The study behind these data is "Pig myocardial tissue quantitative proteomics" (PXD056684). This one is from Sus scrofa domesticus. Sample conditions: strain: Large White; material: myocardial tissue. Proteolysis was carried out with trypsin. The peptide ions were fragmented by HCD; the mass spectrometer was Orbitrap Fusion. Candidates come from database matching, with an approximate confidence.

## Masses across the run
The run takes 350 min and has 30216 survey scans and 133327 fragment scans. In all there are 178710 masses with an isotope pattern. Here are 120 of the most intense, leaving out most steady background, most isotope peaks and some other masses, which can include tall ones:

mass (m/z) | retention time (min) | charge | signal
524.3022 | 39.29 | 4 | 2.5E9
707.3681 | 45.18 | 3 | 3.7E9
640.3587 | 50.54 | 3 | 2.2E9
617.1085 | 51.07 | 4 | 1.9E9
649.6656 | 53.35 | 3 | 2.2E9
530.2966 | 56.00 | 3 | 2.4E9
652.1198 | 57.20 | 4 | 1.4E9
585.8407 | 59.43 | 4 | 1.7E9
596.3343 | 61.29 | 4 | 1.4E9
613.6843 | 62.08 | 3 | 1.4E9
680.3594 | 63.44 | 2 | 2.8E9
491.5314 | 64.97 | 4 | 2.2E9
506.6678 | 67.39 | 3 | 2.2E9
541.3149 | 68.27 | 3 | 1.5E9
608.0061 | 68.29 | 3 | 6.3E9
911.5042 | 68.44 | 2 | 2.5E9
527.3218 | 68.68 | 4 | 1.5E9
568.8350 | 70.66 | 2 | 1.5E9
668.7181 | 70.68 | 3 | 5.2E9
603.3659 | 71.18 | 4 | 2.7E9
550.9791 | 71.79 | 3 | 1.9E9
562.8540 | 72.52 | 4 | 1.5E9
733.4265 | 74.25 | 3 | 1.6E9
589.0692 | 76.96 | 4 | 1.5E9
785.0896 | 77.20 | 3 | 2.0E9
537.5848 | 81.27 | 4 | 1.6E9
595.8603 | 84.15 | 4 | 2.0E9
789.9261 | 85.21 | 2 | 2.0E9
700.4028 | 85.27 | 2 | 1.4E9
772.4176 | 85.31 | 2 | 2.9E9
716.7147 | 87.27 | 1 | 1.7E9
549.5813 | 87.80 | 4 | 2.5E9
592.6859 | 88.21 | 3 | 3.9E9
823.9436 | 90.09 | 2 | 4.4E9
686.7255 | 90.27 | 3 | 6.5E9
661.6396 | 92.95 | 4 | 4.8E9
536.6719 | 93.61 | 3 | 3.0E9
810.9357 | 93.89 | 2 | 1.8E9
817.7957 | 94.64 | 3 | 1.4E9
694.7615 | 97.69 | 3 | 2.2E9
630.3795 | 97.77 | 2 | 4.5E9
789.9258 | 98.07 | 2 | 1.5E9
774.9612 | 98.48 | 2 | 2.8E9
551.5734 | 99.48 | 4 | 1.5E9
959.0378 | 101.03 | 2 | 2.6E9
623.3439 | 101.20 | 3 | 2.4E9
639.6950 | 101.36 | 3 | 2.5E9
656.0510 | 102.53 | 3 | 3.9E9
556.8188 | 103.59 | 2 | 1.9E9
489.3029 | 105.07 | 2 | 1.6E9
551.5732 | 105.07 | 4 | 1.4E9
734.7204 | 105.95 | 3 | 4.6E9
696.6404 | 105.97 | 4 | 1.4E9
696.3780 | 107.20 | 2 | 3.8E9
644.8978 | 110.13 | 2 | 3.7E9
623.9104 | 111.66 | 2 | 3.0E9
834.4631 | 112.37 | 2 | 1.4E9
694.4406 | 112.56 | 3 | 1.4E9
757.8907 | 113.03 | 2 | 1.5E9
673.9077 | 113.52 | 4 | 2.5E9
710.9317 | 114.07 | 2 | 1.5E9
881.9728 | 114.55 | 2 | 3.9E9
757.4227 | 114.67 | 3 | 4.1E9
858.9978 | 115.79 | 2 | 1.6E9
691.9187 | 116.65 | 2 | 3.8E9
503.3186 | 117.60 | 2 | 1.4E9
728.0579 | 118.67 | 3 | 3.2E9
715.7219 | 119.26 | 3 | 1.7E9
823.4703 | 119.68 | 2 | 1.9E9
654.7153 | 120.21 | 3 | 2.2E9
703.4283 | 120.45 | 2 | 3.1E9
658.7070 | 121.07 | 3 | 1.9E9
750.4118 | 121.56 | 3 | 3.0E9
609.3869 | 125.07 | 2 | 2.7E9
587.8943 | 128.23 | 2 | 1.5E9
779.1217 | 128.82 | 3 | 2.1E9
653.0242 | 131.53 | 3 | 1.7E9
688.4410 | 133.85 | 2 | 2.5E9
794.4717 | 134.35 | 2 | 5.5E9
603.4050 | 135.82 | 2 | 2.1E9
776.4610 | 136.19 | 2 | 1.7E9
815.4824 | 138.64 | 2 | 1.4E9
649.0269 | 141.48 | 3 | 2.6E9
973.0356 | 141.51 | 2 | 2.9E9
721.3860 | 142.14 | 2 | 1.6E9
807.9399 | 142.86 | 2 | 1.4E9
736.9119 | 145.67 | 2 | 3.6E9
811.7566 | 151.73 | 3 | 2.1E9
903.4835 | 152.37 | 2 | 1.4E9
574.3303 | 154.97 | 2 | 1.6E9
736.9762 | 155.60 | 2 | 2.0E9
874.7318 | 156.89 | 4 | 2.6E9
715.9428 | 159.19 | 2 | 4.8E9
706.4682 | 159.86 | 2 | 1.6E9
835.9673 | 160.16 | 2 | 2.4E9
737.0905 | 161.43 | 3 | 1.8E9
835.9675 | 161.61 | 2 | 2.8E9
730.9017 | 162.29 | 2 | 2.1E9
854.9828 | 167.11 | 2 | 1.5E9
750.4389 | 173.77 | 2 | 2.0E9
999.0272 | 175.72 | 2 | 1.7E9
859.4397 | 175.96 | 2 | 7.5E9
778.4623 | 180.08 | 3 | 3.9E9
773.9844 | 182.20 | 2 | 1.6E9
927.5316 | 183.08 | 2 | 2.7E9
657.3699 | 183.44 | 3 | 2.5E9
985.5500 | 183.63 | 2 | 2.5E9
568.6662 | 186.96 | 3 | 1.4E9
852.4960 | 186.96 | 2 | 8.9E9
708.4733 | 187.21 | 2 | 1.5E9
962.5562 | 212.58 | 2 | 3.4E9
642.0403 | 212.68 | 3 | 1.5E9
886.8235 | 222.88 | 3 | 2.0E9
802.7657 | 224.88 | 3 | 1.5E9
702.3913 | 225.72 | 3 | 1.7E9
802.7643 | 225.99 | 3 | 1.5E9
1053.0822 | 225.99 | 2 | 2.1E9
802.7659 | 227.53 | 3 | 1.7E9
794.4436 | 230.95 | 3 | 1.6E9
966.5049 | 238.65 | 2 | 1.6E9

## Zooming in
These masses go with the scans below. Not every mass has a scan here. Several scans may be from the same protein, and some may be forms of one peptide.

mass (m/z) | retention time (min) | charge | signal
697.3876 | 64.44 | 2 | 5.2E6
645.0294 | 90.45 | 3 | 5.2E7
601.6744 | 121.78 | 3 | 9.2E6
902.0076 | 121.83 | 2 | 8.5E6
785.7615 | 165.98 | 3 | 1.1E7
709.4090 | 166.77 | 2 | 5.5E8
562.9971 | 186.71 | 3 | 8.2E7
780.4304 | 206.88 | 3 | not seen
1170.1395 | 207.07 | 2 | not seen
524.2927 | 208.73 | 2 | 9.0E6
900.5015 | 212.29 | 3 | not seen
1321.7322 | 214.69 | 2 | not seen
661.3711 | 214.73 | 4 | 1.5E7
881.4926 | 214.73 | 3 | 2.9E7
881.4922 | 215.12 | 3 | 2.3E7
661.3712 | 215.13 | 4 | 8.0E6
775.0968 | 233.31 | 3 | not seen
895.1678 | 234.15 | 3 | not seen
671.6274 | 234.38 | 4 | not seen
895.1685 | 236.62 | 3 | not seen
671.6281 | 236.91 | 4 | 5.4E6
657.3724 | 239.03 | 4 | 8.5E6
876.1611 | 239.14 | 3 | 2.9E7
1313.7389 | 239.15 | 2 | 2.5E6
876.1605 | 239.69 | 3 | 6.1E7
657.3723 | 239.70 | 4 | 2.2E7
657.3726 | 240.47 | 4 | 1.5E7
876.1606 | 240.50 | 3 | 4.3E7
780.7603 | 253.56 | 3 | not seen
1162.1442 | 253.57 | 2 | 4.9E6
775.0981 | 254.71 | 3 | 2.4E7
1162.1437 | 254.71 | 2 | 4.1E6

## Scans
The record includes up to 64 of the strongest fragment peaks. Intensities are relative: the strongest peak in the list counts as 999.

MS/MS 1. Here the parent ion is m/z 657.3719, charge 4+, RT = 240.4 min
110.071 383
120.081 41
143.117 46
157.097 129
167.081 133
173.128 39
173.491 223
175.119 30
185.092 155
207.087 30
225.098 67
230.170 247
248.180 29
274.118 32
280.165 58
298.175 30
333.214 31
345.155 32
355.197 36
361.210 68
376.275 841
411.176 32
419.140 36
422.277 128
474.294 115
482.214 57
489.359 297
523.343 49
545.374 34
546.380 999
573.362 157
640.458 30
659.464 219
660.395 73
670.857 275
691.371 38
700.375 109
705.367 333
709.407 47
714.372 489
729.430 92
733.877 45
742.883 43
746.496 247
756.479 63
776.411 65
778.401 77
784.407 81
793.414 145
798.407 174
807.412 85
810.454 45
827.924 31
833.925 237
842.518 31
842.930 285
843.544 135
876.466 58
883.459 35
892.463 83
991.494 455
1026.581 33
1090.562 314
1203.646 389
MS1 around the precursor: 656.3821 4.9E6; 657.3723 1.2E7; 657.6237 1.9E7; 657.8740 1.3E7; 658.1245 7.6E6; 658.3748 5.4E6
Rank 1: [+229.1629]-MLVSSEDVLHSWAVPSLGLK[+229.1629] [99%]
From: Cytochrome c oxidase subunit 2 (MT-CO2, P50667)
Peak labels:
546.38 → y3
376.28 → y1
714.37 → b11++
991.49 → b7
1203.65 → b9
110.07 → immonium H
705.37 → b11-H2O++
1090.56 → b8
489.36 → y2
842.93 → b13++
670.86 → b10++
230.17 → intact tag
746.50 → y5
833.93 → b13-H2O++
659.46 → y4
798.41 → b12-H2O++
573.36 → b3
185.09 → internal PS
843.54 → y6
167.08 → internal PS-H2O
157.10 → internal PS-CO
422.28 → y6++
474.29 → b2
807.41 → b12++
892.46 → b14++
660.40 → b4
361.21 → b1
225.10 → internal HS
876.47 → b6
280.17 → internal PSL-H2O
482.21 → internal HSWA
419.14 → internal SSED
355.20 → internal AVPS
883.46 → b14-H2O++
274.12 → internal SW
345.16 → internal SWA
411.18 → internal HSW
333.21 → a1
298.18 → internal PSL
207.09 → internal HS-H2O

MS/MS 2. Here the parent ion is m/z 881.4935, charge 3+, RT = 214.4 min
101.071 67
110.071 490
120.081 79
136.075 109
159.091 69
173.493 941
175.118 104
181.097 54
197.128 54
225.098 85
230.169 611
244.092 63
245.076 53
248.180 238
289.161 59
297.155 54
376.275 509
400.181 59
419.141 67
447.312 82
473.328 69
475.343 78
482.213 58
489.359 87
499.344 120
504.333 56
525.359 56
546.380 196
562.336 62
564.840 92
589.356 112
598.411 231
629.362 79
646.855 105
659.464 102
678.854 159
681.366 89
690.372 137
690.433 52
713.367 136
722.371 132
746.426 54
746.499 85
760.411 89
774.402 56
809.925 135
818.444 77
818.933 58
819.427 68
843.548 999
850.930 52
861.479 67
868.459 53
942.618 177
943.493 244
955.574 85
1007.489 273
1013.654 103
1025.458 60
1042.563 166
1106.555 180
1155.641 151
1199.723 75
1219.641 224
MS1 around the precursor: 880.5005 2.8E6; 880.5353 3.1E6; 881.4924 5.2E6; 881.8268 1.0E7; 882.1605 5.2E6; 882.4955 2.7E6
Relative to scan 1, this peptide measures about 16.00 Da heavier. Shared peaks include that scan's y1, y2, y3, y4, y5 and y6. Shifted by that mass, divided by the ion's charge: that scan's b3 to 589.36, b7 to 1007.49, b8 to 1106.56, b9 to 1219.64, b10++ to 678.85.
Rank 1: [+229.1629]-M[+15.9949]LVSSEDVLHSWAVPSLGLK[+229.1629] [99%]
From: Cytochrome c oxidase subunit 2 (MT-CO2, P50667)
Peak labels:
843.55 → y6
230.17 → intact tag
376.28 → y1
110.07 → immonium H
1007.49 → b7
943.49 → b7-CH4SO
1219.64 → b9
546.38 → y3
1106.56 → b8
942.62 → y7
1042.56 → b8-CH4SO
678.85 → b10++
1155.64 → b9-CH4SO
713.37 → b11-H2O++
722.37 → b11++
589.36 → b3
1013.65 → y8
659.46 → y4
489.36 → y2
225.10 → internal HS
746.50 → y5
1199.72 → y9
159.09 → immonium W
419.14 → internal SSED
482.21 → internal HSWA
525.36 → b3-CH4SO
197.13 → internal VP
245.08 → internal ED
850.93 → b13++

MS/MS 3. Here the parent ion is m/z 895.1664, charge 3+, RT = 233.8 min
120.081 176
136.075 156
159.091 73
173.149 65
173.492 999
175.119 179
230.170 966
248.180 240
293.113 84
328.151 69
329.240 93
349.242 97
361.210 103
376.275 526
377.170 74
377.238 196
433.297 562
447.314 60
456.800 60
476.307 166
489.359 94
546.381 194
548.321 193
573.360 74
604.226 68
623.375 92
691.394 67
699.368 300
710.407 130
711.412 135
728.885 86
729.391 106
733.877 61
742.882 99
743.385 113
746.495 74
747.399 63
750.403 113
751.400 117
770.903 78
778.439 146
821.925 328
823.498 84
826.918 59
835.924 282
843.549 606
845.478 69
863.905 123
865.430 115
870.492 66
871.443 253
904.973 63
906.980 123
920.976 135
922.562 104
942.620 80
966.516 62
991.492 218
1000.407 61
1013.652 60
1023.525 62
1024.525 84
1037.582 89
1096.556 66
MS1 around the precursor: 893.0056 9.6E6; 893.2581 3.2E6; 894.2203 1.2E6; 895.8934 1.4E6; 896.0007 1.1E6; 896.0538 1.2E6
Compared with scan 1, the neutral mass is about 57.02 Da heavier. Shared peaks include scan 1's b1, b3, b7, y1, y2, y3, y5 and y6. Shifted by that mass, divided by the ion's charge: scan 1's b10++ to 699.37, b11++ to 742.88, b12++ to 835.92, b13++ to 871.44, b14++ to 920.98.
Rank 1: [+229.1629]-MLVSSEDVLH[+57.0215]SWAVPSLGLK[+229.1629] [70%]
From: Cytochrome c oxidase subunit 2 (MT-CO2, P50667), if the peptide is right
Peak labels:
230.17 → intact tag
843.55 → y6
376.28 → y1
699.37 → b10++
835.92 → b12++
871.44 → b13++
991.49 → b7
546.38 → y3
920.98 → b14++
743.39 → b11++ M+1
361.21 → b1
742.88 → b11++
489.36 → y2
942.62 → y7
746.50 → y5
573.36 → b3
159.09 → immonium W
733.88 → b11-H2O++
1013.65 → y8
826.92 → b12-H2O++

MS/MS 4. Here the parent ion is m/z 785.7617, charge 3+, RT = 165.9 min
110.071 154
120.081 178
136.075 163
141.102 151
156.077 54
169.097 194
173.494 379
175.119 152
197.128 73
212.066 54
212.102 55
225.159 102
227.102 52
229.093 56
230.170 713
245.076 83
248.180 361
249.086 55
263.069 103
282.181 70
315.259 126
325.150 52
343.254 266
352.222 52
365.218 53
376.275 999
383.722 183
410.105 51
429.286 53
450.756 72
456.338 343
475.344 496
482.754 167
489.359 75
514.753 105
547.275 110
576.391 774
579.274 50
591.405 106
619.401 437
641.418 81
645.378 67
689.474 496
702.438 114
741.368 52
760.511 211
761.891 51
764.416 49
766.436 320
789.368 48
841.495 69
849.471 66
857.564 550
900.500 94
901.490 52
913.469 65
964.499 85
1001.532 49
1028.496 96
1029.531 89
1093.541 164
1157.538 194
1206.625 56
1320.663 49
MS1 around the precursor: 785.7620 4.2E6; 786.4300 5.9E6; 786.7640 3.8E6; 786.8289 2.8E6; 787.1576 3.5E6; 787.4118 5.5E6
Rank 1: [+229.1629]-ILYM[+15.9949]M[+15.9949]DEINNPALTVK[+229.1629] [99%]
From: Cytochrome c oxidase subunit 2 (MT-CO2, P50667)
Peak labels:
376.28 → y1
576.39 → y3
230.17 → intact tag
857.56 → y6
689.47 → y4
475.34 → y2
619.40 → b3
456.34 → b2
766.44 → b4
343.25 → b1
760.51 → y5
1157.54 → b7
169.10 → internal PA
1093.54 → b7-CH4SO
136.08 → immonium Y
141.10 → internal PA-CO
315.26 → a1
702.44 → b4-CH4SO
591.41 → a3
263.07 → internal M[+15.9949]D
1028.50 → b6
964.50 → b6-CH4SO
245.08 → internal DE
282.18 → internal PAL
849.47 → b5-CH4SO
913.47 → b5
229.09 → internal NN
1206.63 → b8-CH4SO
212.10 → internal NP
429.29 → y6++
410.11 → internal M[+15.9949]M[+15.9949]D
1320.66 → b9-CH4SO

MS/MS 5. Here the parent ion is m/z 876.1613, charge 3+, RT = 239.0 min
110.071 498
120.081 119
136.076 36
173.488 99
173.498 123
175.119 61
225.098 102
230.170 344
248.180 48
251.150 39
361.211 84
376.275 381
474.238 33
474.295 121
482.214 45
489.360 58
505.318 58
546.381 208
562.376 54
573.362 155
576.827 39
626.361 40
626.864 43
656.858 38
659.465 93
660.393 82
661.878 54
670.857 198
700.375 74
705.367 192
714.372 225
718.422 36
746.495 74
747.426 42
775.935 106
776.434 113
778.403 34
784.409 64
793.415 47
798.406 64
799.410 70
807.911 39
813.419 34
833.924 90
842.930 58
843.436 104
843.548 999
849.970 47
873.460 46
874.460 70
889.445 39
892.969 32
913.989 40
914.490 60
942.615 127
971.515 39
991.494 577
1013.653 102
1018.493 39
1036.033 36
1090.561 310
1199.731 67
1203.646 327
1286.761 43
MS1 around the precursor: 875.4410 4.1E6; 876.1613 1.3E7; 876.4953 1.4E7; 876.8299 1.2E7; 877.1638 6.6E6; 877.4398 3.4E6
Same neutral mass as scan 1, in a different charge state. Shared peaks include that scan's b11++, b13++, y1, y2, y3, y4, y5 and y6.
Rank 1: [+229.1629]-MLVSSEDVLHSWAVPSLGLK[+229.1629] [99%]
From: Cytochrome c oxidase subunit 2 (MT-CO2, P50667)
Peak labels:
843.55 → y6
991.49 → b7
110.07 → immonium H
376.28 → y1
230.17 → intact tag
1203.65 → b9
1090.56 → b8
714.37 → b11++
546.38 → y3
670.86 → b10++
705.37 → b11-H2O++
573.36 → b3
942.62 → y7
474.30 → b2
843.44 → b13++ M+1
225.10 → internal HS
1013.65 → y8
659.47 → y4
833.92 → b13-H2O++
361.21 → b1
660.39 → b4
746.50 → y5
1199.73 → y9
798.41 → b12-H2O++
489.36 → y2
842.93 → b13++
482.21 → internal HSWA
1286.76 → y10
747.43 → b5
251.15 → internal LH

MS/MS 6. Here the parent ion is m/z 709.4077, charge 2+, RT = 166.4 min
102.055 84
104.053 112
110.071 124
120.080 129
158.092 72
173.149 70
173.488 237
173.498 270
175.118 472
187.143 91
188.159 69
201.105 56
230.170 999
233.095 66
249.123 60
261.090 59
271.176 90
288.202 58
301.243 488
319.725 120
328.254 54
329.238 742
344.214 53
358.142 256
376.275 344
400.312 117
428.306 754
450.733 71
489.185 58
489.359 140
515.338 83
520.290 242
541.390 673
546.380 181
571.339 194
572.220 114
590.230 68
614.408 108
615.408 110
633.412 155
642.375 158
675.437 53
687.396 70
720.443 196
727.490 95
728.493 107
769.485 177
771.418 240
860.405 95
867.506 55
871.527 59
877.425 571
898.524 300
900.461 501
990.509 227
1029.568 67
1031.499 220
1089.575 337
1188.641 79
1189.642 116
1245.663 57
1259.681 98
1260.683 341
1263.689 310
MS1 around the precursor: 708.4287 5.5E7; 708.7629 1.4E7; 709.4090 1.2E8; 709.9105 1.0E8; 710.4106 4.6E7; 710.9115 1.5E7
Rank 1: [+229.1629]-VVLPMEMTIR [99%]
From: Cytochrome c oxidase subunit 2 (MT-CO2, P50667)
Peak labels:
230.17 → intact tag
428.31 → b2
329.24 → b1
541.39 → b3
877.43 → y7
301.24 → a1
175.12 → y1
1089.58 → y9
898.52 → b6
358.14 → internal PME
520.29 → y4
990.51 → y8
769.49 → b5
400.31 → a2
104.05 → immonium M
860.41 → y7-NH3
271.18 → y2-NH3
102.06 → immonium E
158.09 → y1-NH3
590.23 → internal PMEMT
1029.57 → b7
233.10 → internal MT
261.09 → internal ME
288.20 → y2
489.19 → internal PMEM

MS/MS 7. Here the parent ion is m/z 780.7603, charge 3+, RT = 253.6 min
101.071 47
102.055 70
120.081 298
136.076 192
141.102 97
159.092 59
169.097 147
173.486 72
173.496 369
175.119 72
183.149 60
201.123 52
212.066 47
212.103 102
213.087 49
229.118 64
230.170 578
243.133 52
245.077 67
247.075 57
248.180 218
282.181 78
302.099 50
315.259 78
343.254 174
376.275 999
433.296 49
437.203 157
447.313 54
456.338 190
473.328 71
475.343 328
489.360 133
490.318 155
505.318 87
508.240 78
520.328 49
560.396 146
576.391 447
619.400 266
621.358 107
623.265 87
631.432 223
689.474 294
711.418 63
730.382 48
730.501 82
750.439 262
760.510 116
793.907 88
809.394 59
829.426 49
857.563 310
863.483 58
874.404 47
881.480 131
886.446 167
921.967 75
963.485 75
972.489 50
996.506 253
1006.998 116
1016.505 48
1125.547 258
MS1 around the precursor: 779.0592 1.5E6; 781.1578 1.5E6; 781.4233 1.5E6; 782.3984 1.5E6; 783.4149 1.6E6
Rank 1: [+229.1629]-ILYMMDEINNP[+15.9949]ALTVK[+229.1629] selected as M+1 [98%]
From: Cytochrome c oxidase subunit 2 (MT-CO2, P50667)
Peak labels:
376.28 → y1
230.17 → intact tag
576.39 → y3
475.34 → y2
689.47 → y4
619.40 → b3
750.44 → b4
1125.55 → b7
996.51 → b6
136.08 → immonium Y
456.34 → b2
343.25 → b1
881.48 → b5
760.51 → y5
315.26 → a1
102.06 → immonium E
245.08 → internal DE
247.08 → internal MD
201.12 → internal TV
243.13 → internal EI

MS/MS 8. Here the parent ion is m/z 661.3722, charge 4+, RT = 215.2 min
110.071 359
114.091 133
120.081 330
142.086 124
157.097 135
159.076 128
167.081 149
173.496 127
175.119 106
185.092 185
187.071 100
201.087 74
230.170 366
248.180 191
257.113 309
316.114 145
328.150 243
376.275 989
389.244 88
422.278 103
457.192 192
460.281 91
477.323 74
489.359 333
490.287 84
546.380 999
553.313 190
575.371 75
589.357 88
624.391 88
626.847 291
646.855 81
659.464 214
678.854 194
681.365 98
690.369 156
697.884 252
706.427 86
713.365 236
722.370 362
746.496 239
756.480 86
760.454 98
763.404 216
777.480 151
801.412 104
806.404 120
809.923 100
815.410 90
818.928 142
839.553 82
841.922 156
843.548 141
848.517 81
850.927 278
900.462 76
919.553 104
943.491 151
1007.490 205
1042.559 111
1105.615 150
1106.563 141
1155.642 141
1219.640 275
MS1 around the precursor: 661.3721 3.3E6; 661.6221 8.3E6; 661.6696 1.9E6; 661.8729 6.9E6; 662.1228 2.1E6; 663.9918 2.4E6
Same neutral mass as scan 2, in a different charge state. The peaks in common include scan 2's b11++, b13++, y1, y2, y3, y4, y5 and y6.
Rank 1: [+229.1629]-M[+15.9949]LVSSEDVLHSWAVPSLGLK[+229.1629] [99%]
From: Cytochrome c oxidase subunit 2 (MT-CO2, P50667)
Peak labels:
546.38 → y3
376.28 → y1
230.17 → intact tag
722.37 → b11++
110.07 → immonium H
489.36 → y2
850.93 → b13++
1219.64 → b9
746.50 → y5
713.37 → b11-H2O++
659.46 → y4
1007.49 → b7
678.85 → b10++
185.09 → internal PS
841.92 → b13-H2O++
943.49 → b7-CH4SO
167.08 → internal PS-H2O
1155.64 → b9-CH4SO
1106.56 → b8
843.55 → y6
157.10 → internal PS-CO
806.40 → b12-H2O++
1042.56 → b8-CH4SO
422.28 → y6++
815.41 → b12++
589.36 → b3
490.29 → b2
900.46 → b14++

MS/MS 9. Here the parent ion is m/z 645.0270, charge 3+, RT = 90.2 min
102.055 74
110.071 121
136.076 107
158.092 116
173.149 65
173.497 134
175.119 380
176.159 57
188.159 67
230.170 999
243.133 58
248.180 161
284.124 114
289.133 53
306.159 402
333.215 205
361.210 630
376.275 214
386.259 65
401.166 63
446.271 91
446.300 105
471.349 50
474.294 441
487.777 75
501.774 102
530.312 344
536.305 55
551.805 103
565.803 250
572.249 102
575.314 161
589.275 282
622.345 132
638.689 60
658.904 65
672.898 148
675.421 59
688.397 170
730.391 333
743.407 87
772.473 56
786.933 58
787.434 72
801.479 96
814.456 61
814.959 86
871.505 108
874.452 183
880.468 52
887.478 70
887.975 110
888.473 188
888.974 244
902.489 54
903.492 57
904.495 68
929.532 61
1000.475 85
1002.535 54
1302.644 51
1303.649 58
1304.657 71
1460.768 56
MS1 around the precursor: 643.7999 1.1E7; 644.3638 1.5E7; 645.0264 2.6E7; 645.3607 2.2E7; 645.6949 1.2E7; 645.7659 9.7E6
Rank 1: [+229.1629]-MIPTSDLK[+229.1629]PGEMR [99%]
From: Cytochrome c oxidase subunit 2 (MT-CO2, P50667)
Peak labels:
230.17 → intact tag
361.21 → b1
474.29 → b2
306.16 → y2
175.12 → y1
530.31 → y7++
730.39 → y11++
589.28 → y5
333.22 → a1
874.45 → b6
672.90 → b8++
158.09 → y1-NH3
284.12 → internal PGE
871.51 → internal PTSDLK[+229.1629]
446.30 → a2
572.25 → y5-NH3
814.96 → b11++ M+1
102.06 → immonium E
787.43 → y12++ M+1
401.17 → internal PTSD
814.46 → b11++
786.93 → y12++
289.13 → y2-NH3
471.35 → internal LK[+229.1629]

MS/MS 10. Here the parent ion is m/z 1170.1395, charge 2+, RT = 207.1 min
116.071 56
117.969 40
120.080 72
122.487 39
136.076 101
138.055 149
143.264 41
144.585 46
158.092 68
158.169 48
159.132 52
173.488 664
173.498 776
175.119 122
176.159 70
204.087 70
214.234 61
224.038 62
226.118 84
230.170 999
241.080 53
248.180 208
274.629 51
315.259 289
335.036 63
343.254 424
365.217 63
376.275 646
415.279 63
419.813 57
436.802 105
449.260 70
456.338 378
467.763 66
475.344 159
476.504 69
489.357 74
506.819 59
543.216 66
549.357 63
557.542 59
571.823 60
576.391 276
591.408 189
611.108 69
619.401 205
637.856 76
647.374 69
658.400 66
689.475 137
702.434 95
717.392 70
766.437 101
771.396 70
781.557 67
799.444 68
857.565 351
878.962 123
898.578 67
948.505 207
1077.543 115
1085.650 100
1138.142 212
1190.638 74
Against scan 4, this peptide measures about 16.00 Da lighter. Recurring here: scan 4's b2, b3, b4, y1, y2, y3, y4 and y6.
Rank 1: [+229.1629]-ILYM[+15.9949]MDEINNPALTVK[+229.1629] [90%]; else [+229.1629]-ILYMM[+15.9949]DEINNPALTVK[+229.1629] [5%]
Too few site-determining ions to place the modification firmly.
From: Cytochrome c oxidase subunit 2 (MT-CO2, P50667)
Peak labels (first sequence):
230.17 → intact tag
376.28 → y1
343.25 → b1
456.34 → b2
857.57 → y6
315.26 → a1
576.39 → y3
1138.14 → precursor-CH4SO++
948.51 → b6-CH4SO
619.40 → b3
591.41 → a3
475.34 → y2
689.48 → y4
1077.54 → b7-CH4SO
136.08 → immonium Y
766.44 → b4
1085.65 → y8
702.43 → b4-CH4SO
1190.64 → b8-CH4SO

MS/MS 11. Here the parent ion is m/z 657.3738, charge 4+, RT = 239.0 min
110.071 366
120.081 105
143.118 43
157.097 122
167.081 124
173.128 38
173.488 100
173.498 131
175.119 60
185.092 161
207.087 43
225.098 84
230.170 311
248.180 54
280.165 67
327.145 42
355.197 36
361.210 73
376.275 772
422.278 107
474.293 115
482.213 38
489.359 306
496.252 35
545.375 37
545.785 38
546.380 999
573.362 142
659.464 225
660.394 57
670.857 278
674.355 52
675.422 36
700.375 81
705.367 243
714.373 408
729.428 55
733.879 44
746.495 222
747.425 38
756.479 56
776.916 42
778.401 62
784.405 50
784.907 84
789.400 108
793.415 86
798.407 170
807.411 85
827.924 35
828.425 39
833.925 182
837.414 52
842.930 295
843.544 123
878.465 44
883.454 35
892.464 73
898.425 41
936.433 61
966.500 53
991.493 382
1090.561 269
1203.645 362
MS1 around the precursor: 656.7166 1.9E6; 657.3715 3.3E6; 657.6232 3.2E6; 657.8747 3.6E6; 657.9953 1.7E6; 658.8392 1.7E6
The same neutral mass as scan 5, at another charge and at about the same time. The peaks in common include that scan's b11++, b13++, y1, y2, y3, y4, y5 and y6.
Rank 1: [+229.1629]-MLVSSEDVLHSWAVPSLGLK[+229.1629] [99%]
From: Cytochrome c oxidase subunit 2 (MT-CO2, P50667)
Peak labels:
546.38 → y3
376.28 → y1
714.37 → b11++
991.49 → b7
110.07 → immonium H
1203.65 → b9
230.17 → intact tag
489.36 → y2
842.93 → b13++
670.86 → b10++
1090.56 → b8
705.37 → b11-H2O++
659.46 → y4
746.50 → y5
833.93 → b13-H2O++
798.41 → b12-H2O++
185.09 → internal PS
573.36 → b3
167.08 → internal PS-H2O
843.54 → y6
157.10 → internal PS-CO
474.29 → b2
422.28 → y6++
807.41 → b12++
225.10 → internal HS
892.46 → b14++
361.21 → b1
660.39 → b4
207.09 → internal HS-H2O
482.21 → internal HSWA
747.43 → b5
355.20 → internal AVPS
883.45 → b14-H2O++

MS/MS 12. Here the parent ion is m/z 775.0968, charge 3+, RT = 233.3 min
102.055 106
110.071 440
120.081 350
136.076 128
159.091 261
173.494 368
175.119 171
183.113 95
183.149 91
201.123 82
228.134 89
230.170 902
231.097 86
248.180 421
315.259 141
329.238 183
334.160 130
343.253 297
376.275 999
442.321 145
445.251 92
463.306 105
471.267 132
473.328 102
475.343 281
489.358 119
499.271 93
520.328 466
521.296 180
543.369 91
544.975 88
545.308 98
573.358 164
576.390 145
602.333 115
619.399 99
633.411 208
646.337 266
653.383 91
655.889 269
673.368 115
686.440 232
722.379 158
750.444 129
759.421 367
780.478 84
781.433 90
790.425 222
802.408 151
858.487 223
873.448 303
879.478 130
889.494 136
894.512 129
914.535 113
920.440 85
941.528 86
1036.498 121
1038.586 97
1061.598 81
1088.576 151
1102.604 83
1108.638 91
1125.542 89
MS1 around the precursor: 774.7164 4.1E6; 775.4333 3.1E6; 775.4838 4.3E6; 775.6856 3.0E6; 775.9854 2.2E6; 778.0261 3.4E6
Against scan 10, the neutral mass is about 16.00 Da lighter. Recurring here: scan 10's b1, b3, y1, y2 and y3. Shifted by that mass: scan 10's b4 to 750.44.
Rank 1: [+229.1629]-ILYMMDEINNPALTVK[+229.1629] [90%]
From: Cytochrome c oxidase subunit 2 (MT-CO2, P50667)
Peak labels:
376.28 → y1
230.17 → intact tag
343.25 → b1
475.34 → y2
576.39 → y3
315.26 → a1
750.44 → b4
136.08 → immonium Y
102.06 → immonium E
619.40 → b3
1125.54 → b7
Probably mixed in: [+229.1629]-LVTLEEFLK[+229.1629], 2+, precursor 775.48. Ions: b2 442.32, y2 489.36, b3 543.37, y5 894.51, b6 914.54, b7 1061.60, y7 1108.64

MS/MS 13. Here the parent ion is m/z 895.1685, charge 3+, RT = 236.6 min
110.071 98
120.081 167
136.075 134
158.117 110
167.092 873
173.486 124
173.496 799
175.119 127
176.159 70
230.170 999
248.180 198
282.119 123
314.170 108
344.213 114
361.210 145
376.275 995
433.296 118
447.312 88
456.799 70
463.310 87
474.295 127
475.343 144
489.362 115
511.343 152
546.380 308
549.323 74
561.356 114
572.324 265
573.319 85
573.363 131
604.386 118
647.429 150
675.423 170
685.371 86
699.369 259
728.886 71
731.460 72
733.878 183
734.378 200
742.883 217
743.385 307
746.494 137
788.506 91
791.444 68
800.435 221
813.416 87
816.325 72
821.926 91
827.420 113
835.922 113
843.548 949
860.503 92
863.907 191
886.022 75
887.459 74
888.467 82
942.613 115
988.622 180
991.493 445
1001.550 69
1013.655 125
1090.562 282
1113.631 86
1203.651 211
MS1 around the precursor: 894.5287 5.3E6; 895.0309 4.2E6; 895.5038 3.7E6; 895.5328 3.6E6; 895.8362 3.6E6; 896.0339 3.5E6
Relative to scan 11, the neutral mass is about 57.02 Da heavier. The peaks in common include that scan's b7, b8, b9, y1, y2, y3, y5 and y6. Moved by the same mass, divided by the ion's charge: scan 11's b10++ to 699.37, b11++ to 742.88, b12++ to 835.92.
Rank 1: [+229.1629]-MLVSSEDVLH[+57.0215]SWAVPSLGLK[+229.1629] [90%]
From: Cytochrome c oxidase subunit 2 (MT-CO2, P50667)
Peak labels:
230.17 → intact tag
376.28 → y1
843.55 → y6
991.49 → b7
546.38 → y3
743.39 → b11++ M+1
1090.56 → b8
699.37 → b10++
742.88 → b11++
1203.65 → b9
734.38 → b11-H2O++ M+1
733.88 → b11-H2O++
361.21 → b1
746.49 → y5
573.36 → b3
474.30 → b2
1013.66 → y8
489.36 → y2
942.61 → y7
835.92 → b12++
110.07 → immonium H

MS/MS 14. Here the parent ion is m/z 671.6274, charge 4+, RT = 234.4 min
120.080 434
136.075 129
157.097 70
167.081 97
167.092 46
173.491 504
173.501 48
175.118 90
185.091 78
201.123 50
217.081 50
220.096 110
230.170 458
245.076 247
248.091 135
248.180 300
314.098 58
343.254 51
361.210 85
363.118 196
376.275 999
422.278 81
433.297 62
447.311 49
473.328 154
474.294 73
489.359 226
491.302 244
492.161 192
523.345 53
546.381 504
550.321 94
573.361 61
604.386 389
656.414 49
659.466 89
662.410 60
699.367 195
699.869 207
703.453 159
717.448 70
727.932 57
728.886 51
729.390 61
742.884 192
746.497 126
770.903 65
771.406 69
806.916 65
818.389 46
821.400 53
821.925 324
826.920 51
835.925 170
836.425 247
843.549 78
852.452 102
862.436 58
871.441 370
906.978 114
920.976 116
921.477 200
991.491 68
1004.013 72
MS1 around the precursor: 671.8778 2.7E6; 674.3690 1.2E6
Same neutral mass as scan 13, at another charge, but 2 min earlier. Recurring here: scan 13's b10++, b11++, b12++, y1, y2, y3, y5 and y6.
Rank 1: [+229.1629]-MLVSSEDVLH[+57.0215]SWAVPSLGLK[+229.1629] [70%]
From: Cytochrome c oxidase subunit 2 (MT-CO2, P50667), if the peptide is right
Peak labels:
376.28 → y1
546.38 → y3
230.17 → intact tag
871.44 → b13++
836.43 → b12++ M+1
489.36 → y2
699.87 → b10++ M+1
921.48 → b14++ M+1
699.37 → b10++
742.88 → b11++
835.93 → b12++
746.50 → y5
920.98 → b14++
659.47 → y4
361.21 → b1
422.28 → y6++
843.55 → y6
474.29 → b2
1004.01 → b16-H2O++
991.49 → b7
573.36 → b3
862.44 → b13-H2O++
826.92 → b12-H2O++

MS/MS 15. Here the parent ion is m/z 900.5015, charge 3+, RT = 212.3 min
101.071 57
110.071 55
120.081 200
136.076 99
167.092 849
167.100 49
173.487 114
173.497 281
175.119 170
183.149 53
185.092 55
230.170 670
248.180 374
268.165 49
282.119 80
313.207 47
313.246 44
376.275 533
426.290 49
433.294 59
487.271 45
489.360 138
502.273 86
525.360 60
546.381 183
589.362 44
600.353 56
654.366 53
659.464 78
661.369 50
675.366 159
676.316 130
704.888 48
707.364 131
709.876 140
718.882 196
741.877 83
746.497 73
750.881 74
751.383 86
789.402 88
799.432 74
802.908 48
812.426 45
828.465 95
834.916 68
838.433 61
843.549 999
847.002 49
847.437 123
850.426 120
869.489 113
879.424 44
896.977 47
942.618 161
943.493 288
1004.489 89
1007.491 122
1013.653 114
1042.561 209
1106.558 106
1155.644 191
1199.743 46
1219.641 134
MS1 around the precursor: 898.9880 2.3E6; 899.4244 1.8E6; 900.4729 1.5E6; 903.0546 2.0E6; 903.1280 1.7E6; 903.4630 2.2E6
Relative to scan 8, the neutral mass is about 57.02 Da heavier. Shared peaks include that scan's b8, b9, y1, y2, y3, y4, y5 and y6. Moved by the same mass, divided by the ion's charge: scan 8's b10++ to 707.36, b11++ to 750.88.
Rank 1: [+229.1629]-M[+15.9949]LVSSEDVLH[+57.0215]SWAVPSLGLK[+229.1629] [90%]
From: Cytochrome c oxidase subunit 2 (MT-CO2, P50667)
Peak labels:
843.55 → y6
230.17 → intact tag
376.28 → y1
943.49 → b7-CH4SO
1042.56 → b8-CH4SO
1155.64 → b9-CH4SO
546.38 → y3
942.62 → y7
489.36 → y2
1219.64 → b9
707.36 → b10++
1007.49 → b7
1013.65 → y8
1106.56 → b8
828.47 → b6-CH4SO
751.38 → b11++ M+1
741.88 → b11-H2O++
659.46 → y4
750.88 → b11++
746.50 → y5
834.92 → b12-H2O++
525.36 → b3-CH4SO
110.07 → immonium H
847.00 → y13++
426.29 → b2-CH4SO
268.17 → internal AVP
1199.74 → y9
589.36 → b3

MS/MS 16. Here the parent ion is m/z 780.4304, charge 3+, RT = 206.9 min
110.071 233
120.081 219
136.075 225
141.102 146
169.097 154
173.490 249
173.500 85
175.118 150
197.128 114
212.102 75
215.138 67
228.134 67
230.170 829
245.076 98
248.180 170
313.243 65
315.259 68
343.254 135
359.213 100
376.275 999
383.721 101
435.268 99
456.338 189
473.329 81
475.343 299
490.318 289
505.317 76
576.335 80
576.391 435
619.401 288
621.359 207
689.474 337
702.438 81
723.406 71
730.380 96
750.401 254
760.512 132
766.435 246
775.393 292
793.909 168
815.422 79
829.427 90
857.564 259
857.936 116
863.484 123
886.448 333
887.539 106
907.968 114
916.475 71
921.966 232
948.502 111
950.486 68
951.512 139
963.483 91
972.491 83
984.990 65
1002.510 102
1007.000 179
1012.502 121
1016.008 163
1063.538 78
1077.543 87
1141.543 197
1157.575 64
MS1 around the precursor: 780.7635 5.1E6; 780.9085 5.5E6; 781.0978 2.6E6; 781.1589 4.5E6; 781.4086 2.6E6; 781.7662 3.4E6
Same neutral mass as scan 10, in a different charge state and at about the same time. Shared peaks include scan 10's b2, b3, b4, y1, y2, y3, y4 and y6.
Rank 1: [+229.1629]-ILYM[+15.9949]MDEINNPALTVK[+229.1629] [99%]
From: Cytochrome c oxidase subunit 2 (MT-CO2, P50667)
Peak labels:
376.28 → y1
230.17 → intact tag
576.39 → y3
689.47 → y4
475.34 → y2
619.40 → b3
857.56 → y6
766.44 → b4
136.08 → immonium Y
1141.54 → b7
456.34 → b2
343.25 → b1
760.51 → y5
1012.50 → b6
948.50 → b6-CH4SO
1077.54 → b7-CH4SO
702.44 → b4-CH4SO
315.26 → a1
Probably mixed in: [+229.1629]-FQAFLDVSHFTPDEVTVR, 3+, precursor 779.74. Ions: y1 175.12, b3 576.34, b4 723.41, y7 815.42, y8 916.48, b6 951.51, y9 1063.54

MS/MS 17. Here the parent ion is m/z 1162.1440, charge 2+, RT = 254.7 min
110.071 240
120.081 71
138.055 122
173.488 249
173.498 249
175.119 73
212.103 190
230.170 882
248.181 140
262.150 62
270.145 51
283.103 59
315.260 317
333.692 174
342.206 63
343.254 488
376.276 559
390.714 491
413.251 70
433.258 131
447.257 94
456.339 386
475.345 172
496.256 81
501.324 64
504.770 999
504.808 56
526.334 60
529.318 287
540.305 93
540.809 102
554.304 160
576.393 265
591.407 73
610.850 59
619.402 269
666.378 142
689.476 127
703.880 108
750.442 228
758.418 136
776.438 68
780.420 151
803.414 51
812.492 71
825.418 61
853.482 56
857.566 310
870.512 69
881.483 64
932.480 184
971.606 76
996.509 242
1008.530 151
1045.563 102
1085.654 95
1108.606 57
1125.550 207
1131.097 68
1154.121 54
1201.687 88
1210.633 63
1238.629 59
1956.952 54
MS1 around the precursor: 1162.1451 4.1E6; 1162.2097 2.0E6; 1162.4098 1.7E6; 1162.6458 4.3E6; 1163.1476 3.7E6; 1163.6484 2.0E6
The same neutral mass as scan 12, in a different charge state, but 21 min later. Shared peaks include that scan's b1, b3, b4, b7, y1, y2 and y3.
Rank 1: [+229.1629]-ILYMMDEINNPALTVK[+229.1629] [99%]
From: Cytochrome c oxidase subunit 2 (MT-CO2, P50667)
Peak labels:
230.17 → intact tag
376.28 → y1
343.25 → b1
456.34 → b2
315.26 → a1
857.57 → y6
619.40 → b3
576.39 → y3
996.51 → b6
750.44 → b4
1125.55 → b7
475.35 → y2
689.48 → y4
1085.65 → y8
971.61 → y7
591.41 → a3
881.48 → b5
1238.63 → b8

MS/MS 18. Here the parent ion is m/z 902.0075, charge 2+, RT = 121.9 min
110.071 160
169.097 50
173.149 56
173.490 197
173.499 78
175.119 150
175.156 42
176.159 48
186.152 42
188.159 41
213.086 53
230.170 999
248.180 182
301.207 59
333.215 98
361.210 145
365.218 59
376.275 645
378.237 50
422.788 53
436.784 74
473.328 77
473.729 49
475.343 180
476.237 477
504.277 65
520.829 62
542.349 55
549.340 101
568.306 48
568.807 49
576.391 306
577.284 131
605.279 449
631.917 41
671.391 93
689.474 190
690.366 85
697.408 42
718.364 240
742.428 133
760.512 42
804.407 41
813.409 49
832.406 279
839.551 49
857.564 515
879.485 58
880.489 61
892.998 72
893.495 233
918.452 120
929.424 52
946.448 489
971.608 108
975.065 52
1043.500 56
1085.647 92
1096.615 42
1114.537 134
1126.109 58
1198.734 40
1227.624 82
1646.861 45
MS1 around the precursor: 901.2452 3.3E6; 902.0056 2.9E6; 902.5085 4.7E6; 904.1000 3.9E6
Relative to scan 12, the neutral mass is about 520.27 Da lighter. Recurring here: that scan's y1, y2 and y3. Moved by the same mass: scan 12's b7 to 605.28 (b3 here).
Rank 1: [+229.1629]-MDEINNPALTVK[+229.1629] [99%]
From: Cytochrome c oxidase subunit 2 (MT-CO2, P50667)
Peak labels:
230.17 → intact tag
376.28 → y1
857.56 → y6
946.45 → b6
476.24 → b2
605.28 → b3
576.39 → y3
832.41 → b5
718.36 → b4
893.50 → precursor-NH3++
689.47 → y4
475.34 → y2
361.21 → b1
1114.54 → b8
577.28 → a3
918.45 → a6
971.61 → y7
333.22 → a1
1085.65 → y8
690.37 → a4
1227.62 → b9
893.00 → precursor-H2O++
1043.50 → b7
929.42 → b6-NH3
169.10 → internal PA
839.55 → y6-H2O
760.51 → y5
804.41 → a5
1198.73 → y9

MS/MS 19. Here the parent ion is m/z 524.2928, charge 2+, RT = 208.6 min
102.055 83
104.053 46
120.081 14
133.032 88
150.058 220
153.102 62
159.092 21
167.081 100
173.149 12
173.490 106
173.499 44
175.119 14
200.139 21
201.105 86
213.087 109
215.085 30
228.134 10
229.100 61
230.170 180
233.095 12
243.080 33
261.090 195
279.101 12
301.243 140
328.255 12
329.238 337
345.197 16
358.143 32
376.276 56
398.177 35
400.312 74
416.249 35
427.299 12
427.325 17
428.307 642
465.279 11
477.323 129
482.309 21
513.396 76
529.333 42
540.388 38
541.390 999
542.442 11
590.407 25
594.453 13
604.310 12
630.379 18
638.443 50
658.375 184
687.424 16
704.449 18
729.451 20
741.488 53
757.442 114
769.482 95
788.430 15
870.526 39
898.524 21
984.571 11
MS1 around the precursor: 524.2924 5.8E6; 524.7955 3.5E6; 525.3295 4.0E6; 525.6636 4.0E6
Compared with scan 6, this peptide measures about 370.23 Da lighter. Shared peaks include that scan's b1, b2, b3, b5 and b6. Moved by the same mass: scan 6's y4 to 150.06 (y1 here).
Rank 1: [+229.1629]-VVLPMEM [98%]
From: Cytochrome c oxidase subunit 2 (MT-CO2, P50667)
Peak labels:
541.39 → b3
428.31 → b2
329.24 → b1
150.06 → y1
261.09 → y2-H2O
230.17 → intact tag
301.24 → a1
769.48 → b5
201.11 → internal PM-CO
102.06 → immonium E
513.40 → a3
400.31 → a2
229.10 → internal PM
741.49 → a5
638.44 → b4
104.05 → immonium M
870.53 → a6
358.14 → internal PME
898.52 → b6
279.10 → y2

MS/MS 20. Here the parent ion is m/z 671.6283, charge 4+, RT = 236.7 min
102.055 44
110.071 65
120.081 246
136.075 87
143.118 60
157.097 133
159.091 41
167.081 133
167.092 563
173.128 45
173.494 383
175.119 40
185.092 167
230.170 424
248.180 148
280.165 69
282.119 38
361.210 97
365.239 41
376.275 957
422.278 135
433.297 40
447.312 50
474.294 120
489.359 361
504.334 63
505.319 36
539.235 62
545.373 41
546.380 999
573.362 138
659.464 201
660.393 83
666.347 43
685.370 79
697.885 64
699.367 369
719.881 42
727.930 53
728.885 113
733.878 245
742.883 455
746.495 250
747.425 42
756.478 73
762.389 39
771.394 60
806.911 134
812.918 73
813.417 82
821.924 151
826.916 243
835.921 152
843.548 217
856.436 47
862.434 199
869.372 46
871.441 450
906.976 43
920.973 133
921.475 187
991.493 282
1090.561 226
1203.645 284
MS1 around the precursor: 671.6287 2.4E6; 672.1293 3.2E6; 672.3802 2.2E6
The same neutral mass as scan 13, in a different charge state and at about the same time. Shared peaks include that scan's b10++, b11++, b12++, y1, y2, y3, y5 and y6.
Rank 1: [+229.1629]-MLVSSEDVLH[+57.0215]SWAVPSLGLK[+229.1629] [90%]
From: Cytochrome c oxidase subunit 2 (MT-CO2, P50667)
Peak labels:
546.38 → y3
376.28 → y1
742.88 → b11++
871.44 → b13++
230.17 → intact tag
699.37 → b10++
489.36 → y2
1203.65 → b9
991.49 → b7
746.50 → y5
733.88 → b11-H2O++
826.92 → b12-H2O++
1090.56 → b8
843.55 → y6
659.46 → y4
862.43 → b13-H2O++
921.48 → b14++ M+1
185.09 → internal PS
835.92 → b12++
573.36 → b3
422.28 → y6++
920.97 → b14++
157.10 → internal PS-CO
167.08 → internal PS-H2O
474.29 → b2
361.21 → b1
660.39 → b4
110.07 → immonium H
539.24 → internal H[+57.0215]SWA
102.06 → immonium E
747.43 → b5
159.09 → immonium W
365.24 → y5-NH3++
545.37 → a3
282.12 → internal H[+57.0215]S

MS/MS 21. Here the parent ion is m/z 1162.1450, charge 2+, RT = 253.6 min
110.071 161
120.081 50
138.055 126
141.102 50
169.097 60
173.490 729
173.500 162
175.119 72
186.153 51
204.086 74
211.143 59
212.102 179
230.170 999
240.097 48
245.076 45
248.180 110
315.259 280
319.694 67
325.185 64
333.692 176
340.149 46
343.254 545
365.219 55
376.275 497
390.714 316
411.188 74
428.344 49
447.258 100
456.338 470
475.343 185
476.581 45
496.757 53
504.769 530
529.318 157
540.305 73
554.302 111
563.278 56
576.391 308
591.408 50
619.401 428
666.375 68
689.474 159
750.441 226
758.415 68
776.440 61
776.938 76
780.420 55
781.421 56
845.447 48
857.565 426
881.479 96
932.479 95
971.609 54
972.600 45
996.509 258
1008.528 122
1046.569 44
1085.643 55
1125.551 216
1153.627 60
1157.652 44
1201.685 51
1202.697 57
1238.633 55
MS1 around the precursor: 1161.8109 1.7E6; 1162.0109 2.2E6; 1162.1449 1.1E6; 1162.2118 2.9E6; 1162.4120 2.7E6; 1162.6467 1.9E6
The same precursor as scan 17. The peaks in common include that scan's b8, y1, y2, y3, y4, y6, y7 and y8.
Rank 1: [+229.1629]-ILYMMDEINNPALTVK[+229.1629] [99%]
From: Cytochrome c oxidase subunit 2 (MT-CO2, P50667)
Peak labels:
230.17 → intact tag
343.25 → b1
376.28 → y1
456.34 → b2
619.40 → b3
857.57 → y6
576.39 → y3
315.26 → a1
996.51 → b6
750.44 → b4
1125.55 → b7
475.34 → y2
212.10 → internal NP
689.47 → y4
881.48 → b5
169.10 → internal PA
1153.63 → precursor-NH3++
1085.64 → y8
1238.63 → b8
971.61 → y7
591.41 → a3
141.10 → internal PA-CO
428.34 → a2
245.08 → internal DE

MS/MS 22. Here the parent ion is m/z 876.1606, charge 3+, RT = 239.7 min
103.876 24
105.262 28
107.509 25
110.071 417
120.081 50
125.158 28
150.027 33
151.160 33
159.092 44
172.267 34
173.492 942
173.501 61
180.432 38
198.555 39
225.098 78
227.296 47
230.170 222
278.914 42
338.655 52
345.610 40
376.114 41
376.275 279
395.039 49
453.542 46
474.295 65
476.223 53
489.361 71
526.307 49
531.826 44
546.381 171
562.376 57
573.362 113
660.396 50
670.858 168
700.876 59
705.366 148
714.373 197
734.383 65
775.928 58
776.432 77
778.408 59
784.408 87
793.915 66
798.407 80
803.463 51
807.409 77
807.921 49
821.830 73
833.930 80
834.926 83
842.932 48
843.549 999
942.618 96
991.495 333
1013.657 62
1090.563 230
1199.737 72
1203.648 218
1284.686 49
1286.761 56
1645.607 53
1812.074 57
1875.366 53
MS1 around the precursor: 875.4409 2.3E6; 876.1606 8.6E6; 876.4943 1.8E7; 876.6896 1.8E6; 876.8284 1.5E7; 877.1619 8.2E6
Same neutral mass as scan 1, in a different charge state. The peaks in common include scan 1's b10++, b11++, b12++, b13++, y1, y2, y3 and y6.
Rank 1: [+229.1629]-MLVSSEDVLHSWAVPSLGLK[+229.1629] [99%]
From: Cytochrome c oxidase subunit 2 (MT-CO2, P50667)
Peak labels:
843.55 → y6
110.07 → immonium H
991.50 → b7
376.28 → y1
1090.56 → b8
230.17 → intact tag
1203.65 → b9
714.37 → b11++
546.38 → y3
670.86 → b10++
705.37 → b11-H2O++
573.36 → b3
942.62 → y7
798.41 → b12-H2O++
833.93 → b13-H2O++
225.10 → internal HS
807.41 → b12++
1199.74 → y9
489.36 → y2
474.30 → b2
1013.66 → y8
1286.76 → y10
660.40 → b4
842.93 → b13++
159.09 → immonium W

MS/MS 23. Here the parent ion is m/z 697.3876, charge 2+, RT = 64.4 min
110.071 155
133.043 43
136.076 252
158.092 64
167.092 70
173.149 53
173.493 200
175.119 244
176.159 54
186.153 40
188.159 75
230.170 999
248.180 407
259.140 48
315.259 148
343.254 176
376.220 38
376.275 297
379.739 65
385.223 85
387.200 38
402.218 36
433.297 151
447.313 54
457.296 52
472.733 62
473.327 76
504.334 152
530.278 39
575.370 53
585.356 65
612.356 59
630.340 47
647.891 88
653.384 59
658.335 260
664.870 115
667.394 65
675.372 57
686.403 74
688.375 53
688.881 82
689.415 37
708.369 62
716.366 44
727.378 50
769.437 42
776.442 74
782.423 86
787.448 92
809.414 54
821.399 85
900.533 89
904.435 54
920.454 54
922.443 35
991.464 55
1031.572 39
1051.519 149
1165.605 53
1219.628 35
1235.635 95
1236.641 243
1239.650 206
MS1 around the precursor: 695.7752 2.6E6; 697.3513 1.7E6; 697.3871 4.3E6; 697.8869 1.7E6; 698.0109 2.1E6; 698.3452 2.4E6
Rank 1: [+229.1629]-LNQTTLMSTR [99%]
From: Cytochrome c oxidase subunit 2 (MT-CO2, P50667)
Peak labels:
230.17 → intact tag
175.12 → y1
343.25 → b1
1051.52 → y9
315.26 → a1
787.45 → b5
900.53 → b6
688.88 → precursor-H2O++ M+1
686.40 → b4
585.36 → b3
158.09 → y1-NH3
708.37 → y6
920.45 → y8-NH3
809.41 → y7
688.38 → precursor-H2O++
457.30 → b2
259.14 → y2-NH3
769.44 → b5-H2O
1031.57 → b7

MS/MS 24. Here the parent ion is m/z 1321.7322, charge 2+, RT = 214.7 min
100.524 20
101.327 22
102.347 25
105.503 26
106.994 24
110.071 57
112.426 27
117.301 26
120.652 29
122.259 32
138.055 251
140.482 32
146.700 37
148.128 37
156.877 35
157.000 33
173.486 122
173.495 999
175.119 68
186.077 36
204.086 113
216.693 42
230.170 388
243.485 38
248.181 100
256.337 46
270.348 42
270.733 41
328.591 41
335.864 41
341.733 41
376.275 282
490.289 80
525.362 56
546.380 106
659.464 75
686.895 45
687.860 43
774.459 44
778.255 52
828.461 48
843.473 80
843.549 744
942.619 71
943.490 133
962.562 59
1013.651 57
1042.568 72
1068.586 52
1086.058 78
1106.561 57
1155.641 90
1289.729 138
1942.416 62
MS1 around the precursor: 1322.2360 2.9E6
The same neutral mass as scan 2, in a different charge state and at about the same time. Shared peaks include that scan's b8, y1, y3, y4, y6, y7 and y8.
Rank 1: [+229.1629]-M[+15.9949]LVSSEDVLHSWAVPSLGLK[+229.1629] [90%]
From: Cytochrome c oxidase subunit 2 (MT-CO2, P50667)
Peak labels:
843.55 → y6
230.17 → intact tag
376.28 → y1
1289.73 → precursor-CH4SO++
943.49 → b7-CH4SO
546.38 → y3
1155.64 → b9-CH4SO
490.29 → b2
659.46 → y4
1042.57 → b8-CH4SO
942.62 → y7
1013.65 → y8
110.07 → immonium H
1106.56 → b8
525.36 → b3-CH4SO
1068.59 → y18-NH3++
828.46 → b6-CH4SO

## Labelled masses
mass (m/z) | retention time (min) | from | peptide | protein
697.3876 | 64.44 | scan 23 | [+229.1629]-LNQTTLMSTR | MT-CO2
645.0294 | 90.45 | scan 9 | [+229.1629]-MIPTSDLK[+229.1629]PGEMR | MT-CO2
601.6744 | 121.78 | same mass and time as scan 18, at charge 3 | [+229.1629]-MDEINNPALTVK[+229.1629] | MT-CO2
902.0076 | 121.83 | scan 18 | [+229.1629]-MDEINNPALTVK[+229.1629] | MT-CO2
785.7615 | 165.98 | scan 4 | [+229.1629]-ILYM[+15.9949]M[+15.9949]DEINNPALTVK[+229.1629] | MT-CO2
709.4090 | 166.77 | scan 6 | [+229.1629]-VVLPMEMTIR | MT-CO2
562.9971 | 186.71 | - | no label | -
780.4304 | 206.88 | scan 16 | [+229.1629]-ILYM[+15.9949]MDEINNPALTVK[+229.1629] | MT-CO2
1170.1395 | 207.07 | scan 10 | [+229.1629]-ILYM[+15.9949]MDEINNPALTVK[+229.1629] (site uncertain) | MT-CO2
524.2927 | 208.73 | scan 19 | [+229.1629]-VVLPMEM | MT-CO2
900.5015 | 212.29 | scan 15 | [+229.1629]-M[+15.9949]LVSSEDVLH[+57.0215]SWAVPSLGLK[+229.1629] | MT-CO2
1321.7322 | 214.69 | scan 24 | [+229.1629]-M[+15.9949]LVSSEDVLHSWAVPSLGLK[+229.1629] | MT-CO2
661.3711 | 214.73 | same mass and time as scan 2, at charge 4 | [+229.1629]-M[+15.9949]LVSSEDVLHSWAVPSLGLK[+229.1629] | MT-CO2
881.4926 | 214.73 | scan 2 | [+229.1629]-M[+15.9949]LVSSEDVLHSWAVPSLGLK[+229.1629] | MT-CO2
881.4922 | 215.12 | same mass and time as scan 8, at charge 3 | [+229.1629]-M[+15.9949]LVSSEDVLHSWAVPSLGLK[+229.1629] | MT-CO2
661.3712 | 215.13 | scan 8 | [+229.1629]-M[+15.9949]LVSSEDVLHSWAVPSLGLK[+229.1629] | MT-CO2
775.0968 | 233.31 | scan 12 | [+229.1629]-ILYMMDEINNPALTVK[+229.1629] | MT-CO2
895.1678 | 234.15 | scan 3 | [+229.1629]-MLVSSEDVLH[+57.0215]SWAVPSLGLK[+229.1629] (uncertain) | MT-CO2, if the peptide is right
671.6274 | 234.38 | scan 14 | [+229.1629]-MLVSSEDVLH[+57.0215]SWAVPSLGLK[+229.1629] (uncertain) | MT-CO2, if the peptide is right
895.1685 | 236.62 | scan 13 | [+229.1629]-MLVSSEDVLH[+57.0215]SWAVPSLGLK[+229.1629] | MT-CO2
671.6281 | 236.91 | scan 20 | [+229.1629]-MLVSSEDVLH[+57.0215]SWAVPSLGLK[+229.1629] | MT-CO2
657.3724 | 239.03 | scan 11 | [+229.1629]-MLVSSEDVLHSWAVPSLGLK[+229.1629] | MT-CO2
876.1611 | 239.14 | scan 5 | [+229.1629]-MLVSSEDVLHSWAVPSLGLK[+229.1629] | MT-CO2
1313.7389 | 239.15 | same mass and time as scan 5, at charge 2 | [+229.1629]-MLVSSEDVLHSWAVPSLGLK[+229.1629] | MT-CO2
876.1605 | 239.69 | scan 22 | [+229.1629]-MLVSSEDVLHSWAVPSLGLK[+229.1629] | MT-CO2
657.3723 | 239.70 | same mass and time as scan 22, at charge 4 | [+229.1629]-MLVSSEDVLHSWAVPSLGLK[+229.1629] | MT-CO2
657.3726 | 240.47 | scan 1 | [+229.1629]-MLVSSEDVLHSWAVPSLGLK[+229.1629] | MT-CO2
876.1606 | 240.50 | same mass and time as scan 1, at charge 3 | [+229.1629]-MLVSSEDVLHSWAVPSLGLK[+229.1629] | MT-CO2
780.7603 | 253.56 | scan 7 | [+229.1629]-ILYMMDEINNP[+15.9949]ALTVK[+229.1629] selected as M+1 | MT-CO2
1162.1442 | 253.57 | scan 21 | [+229.1629]-ILYMMDEINNPALTVK[+229.1629] | MT-CO2
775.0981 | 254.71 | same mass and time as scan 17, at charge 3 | [+229.1629]-ILYMMDEINNPALTVK[+229.1629] | MT-CO2
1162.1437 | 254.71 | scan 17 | [+229.1629]-ILYMMDEINNPALTVK[+229.1629] | MT-CO2

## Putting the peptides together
- Scans 1, 2, 4, 5, 6, 7, 8, 9, 10, 11, 12, 13, 15, 16, 17, 18, 19, 20, 21, 22, 23 and 24: 7 peptides of Cytochrome c oxidase subunit 2 (MT-CO2, P50667). These scans cover residues 83-98, 122-134, 142-171 and 179-188 of its 228 residues. Scans 3 and 14 may belong here too.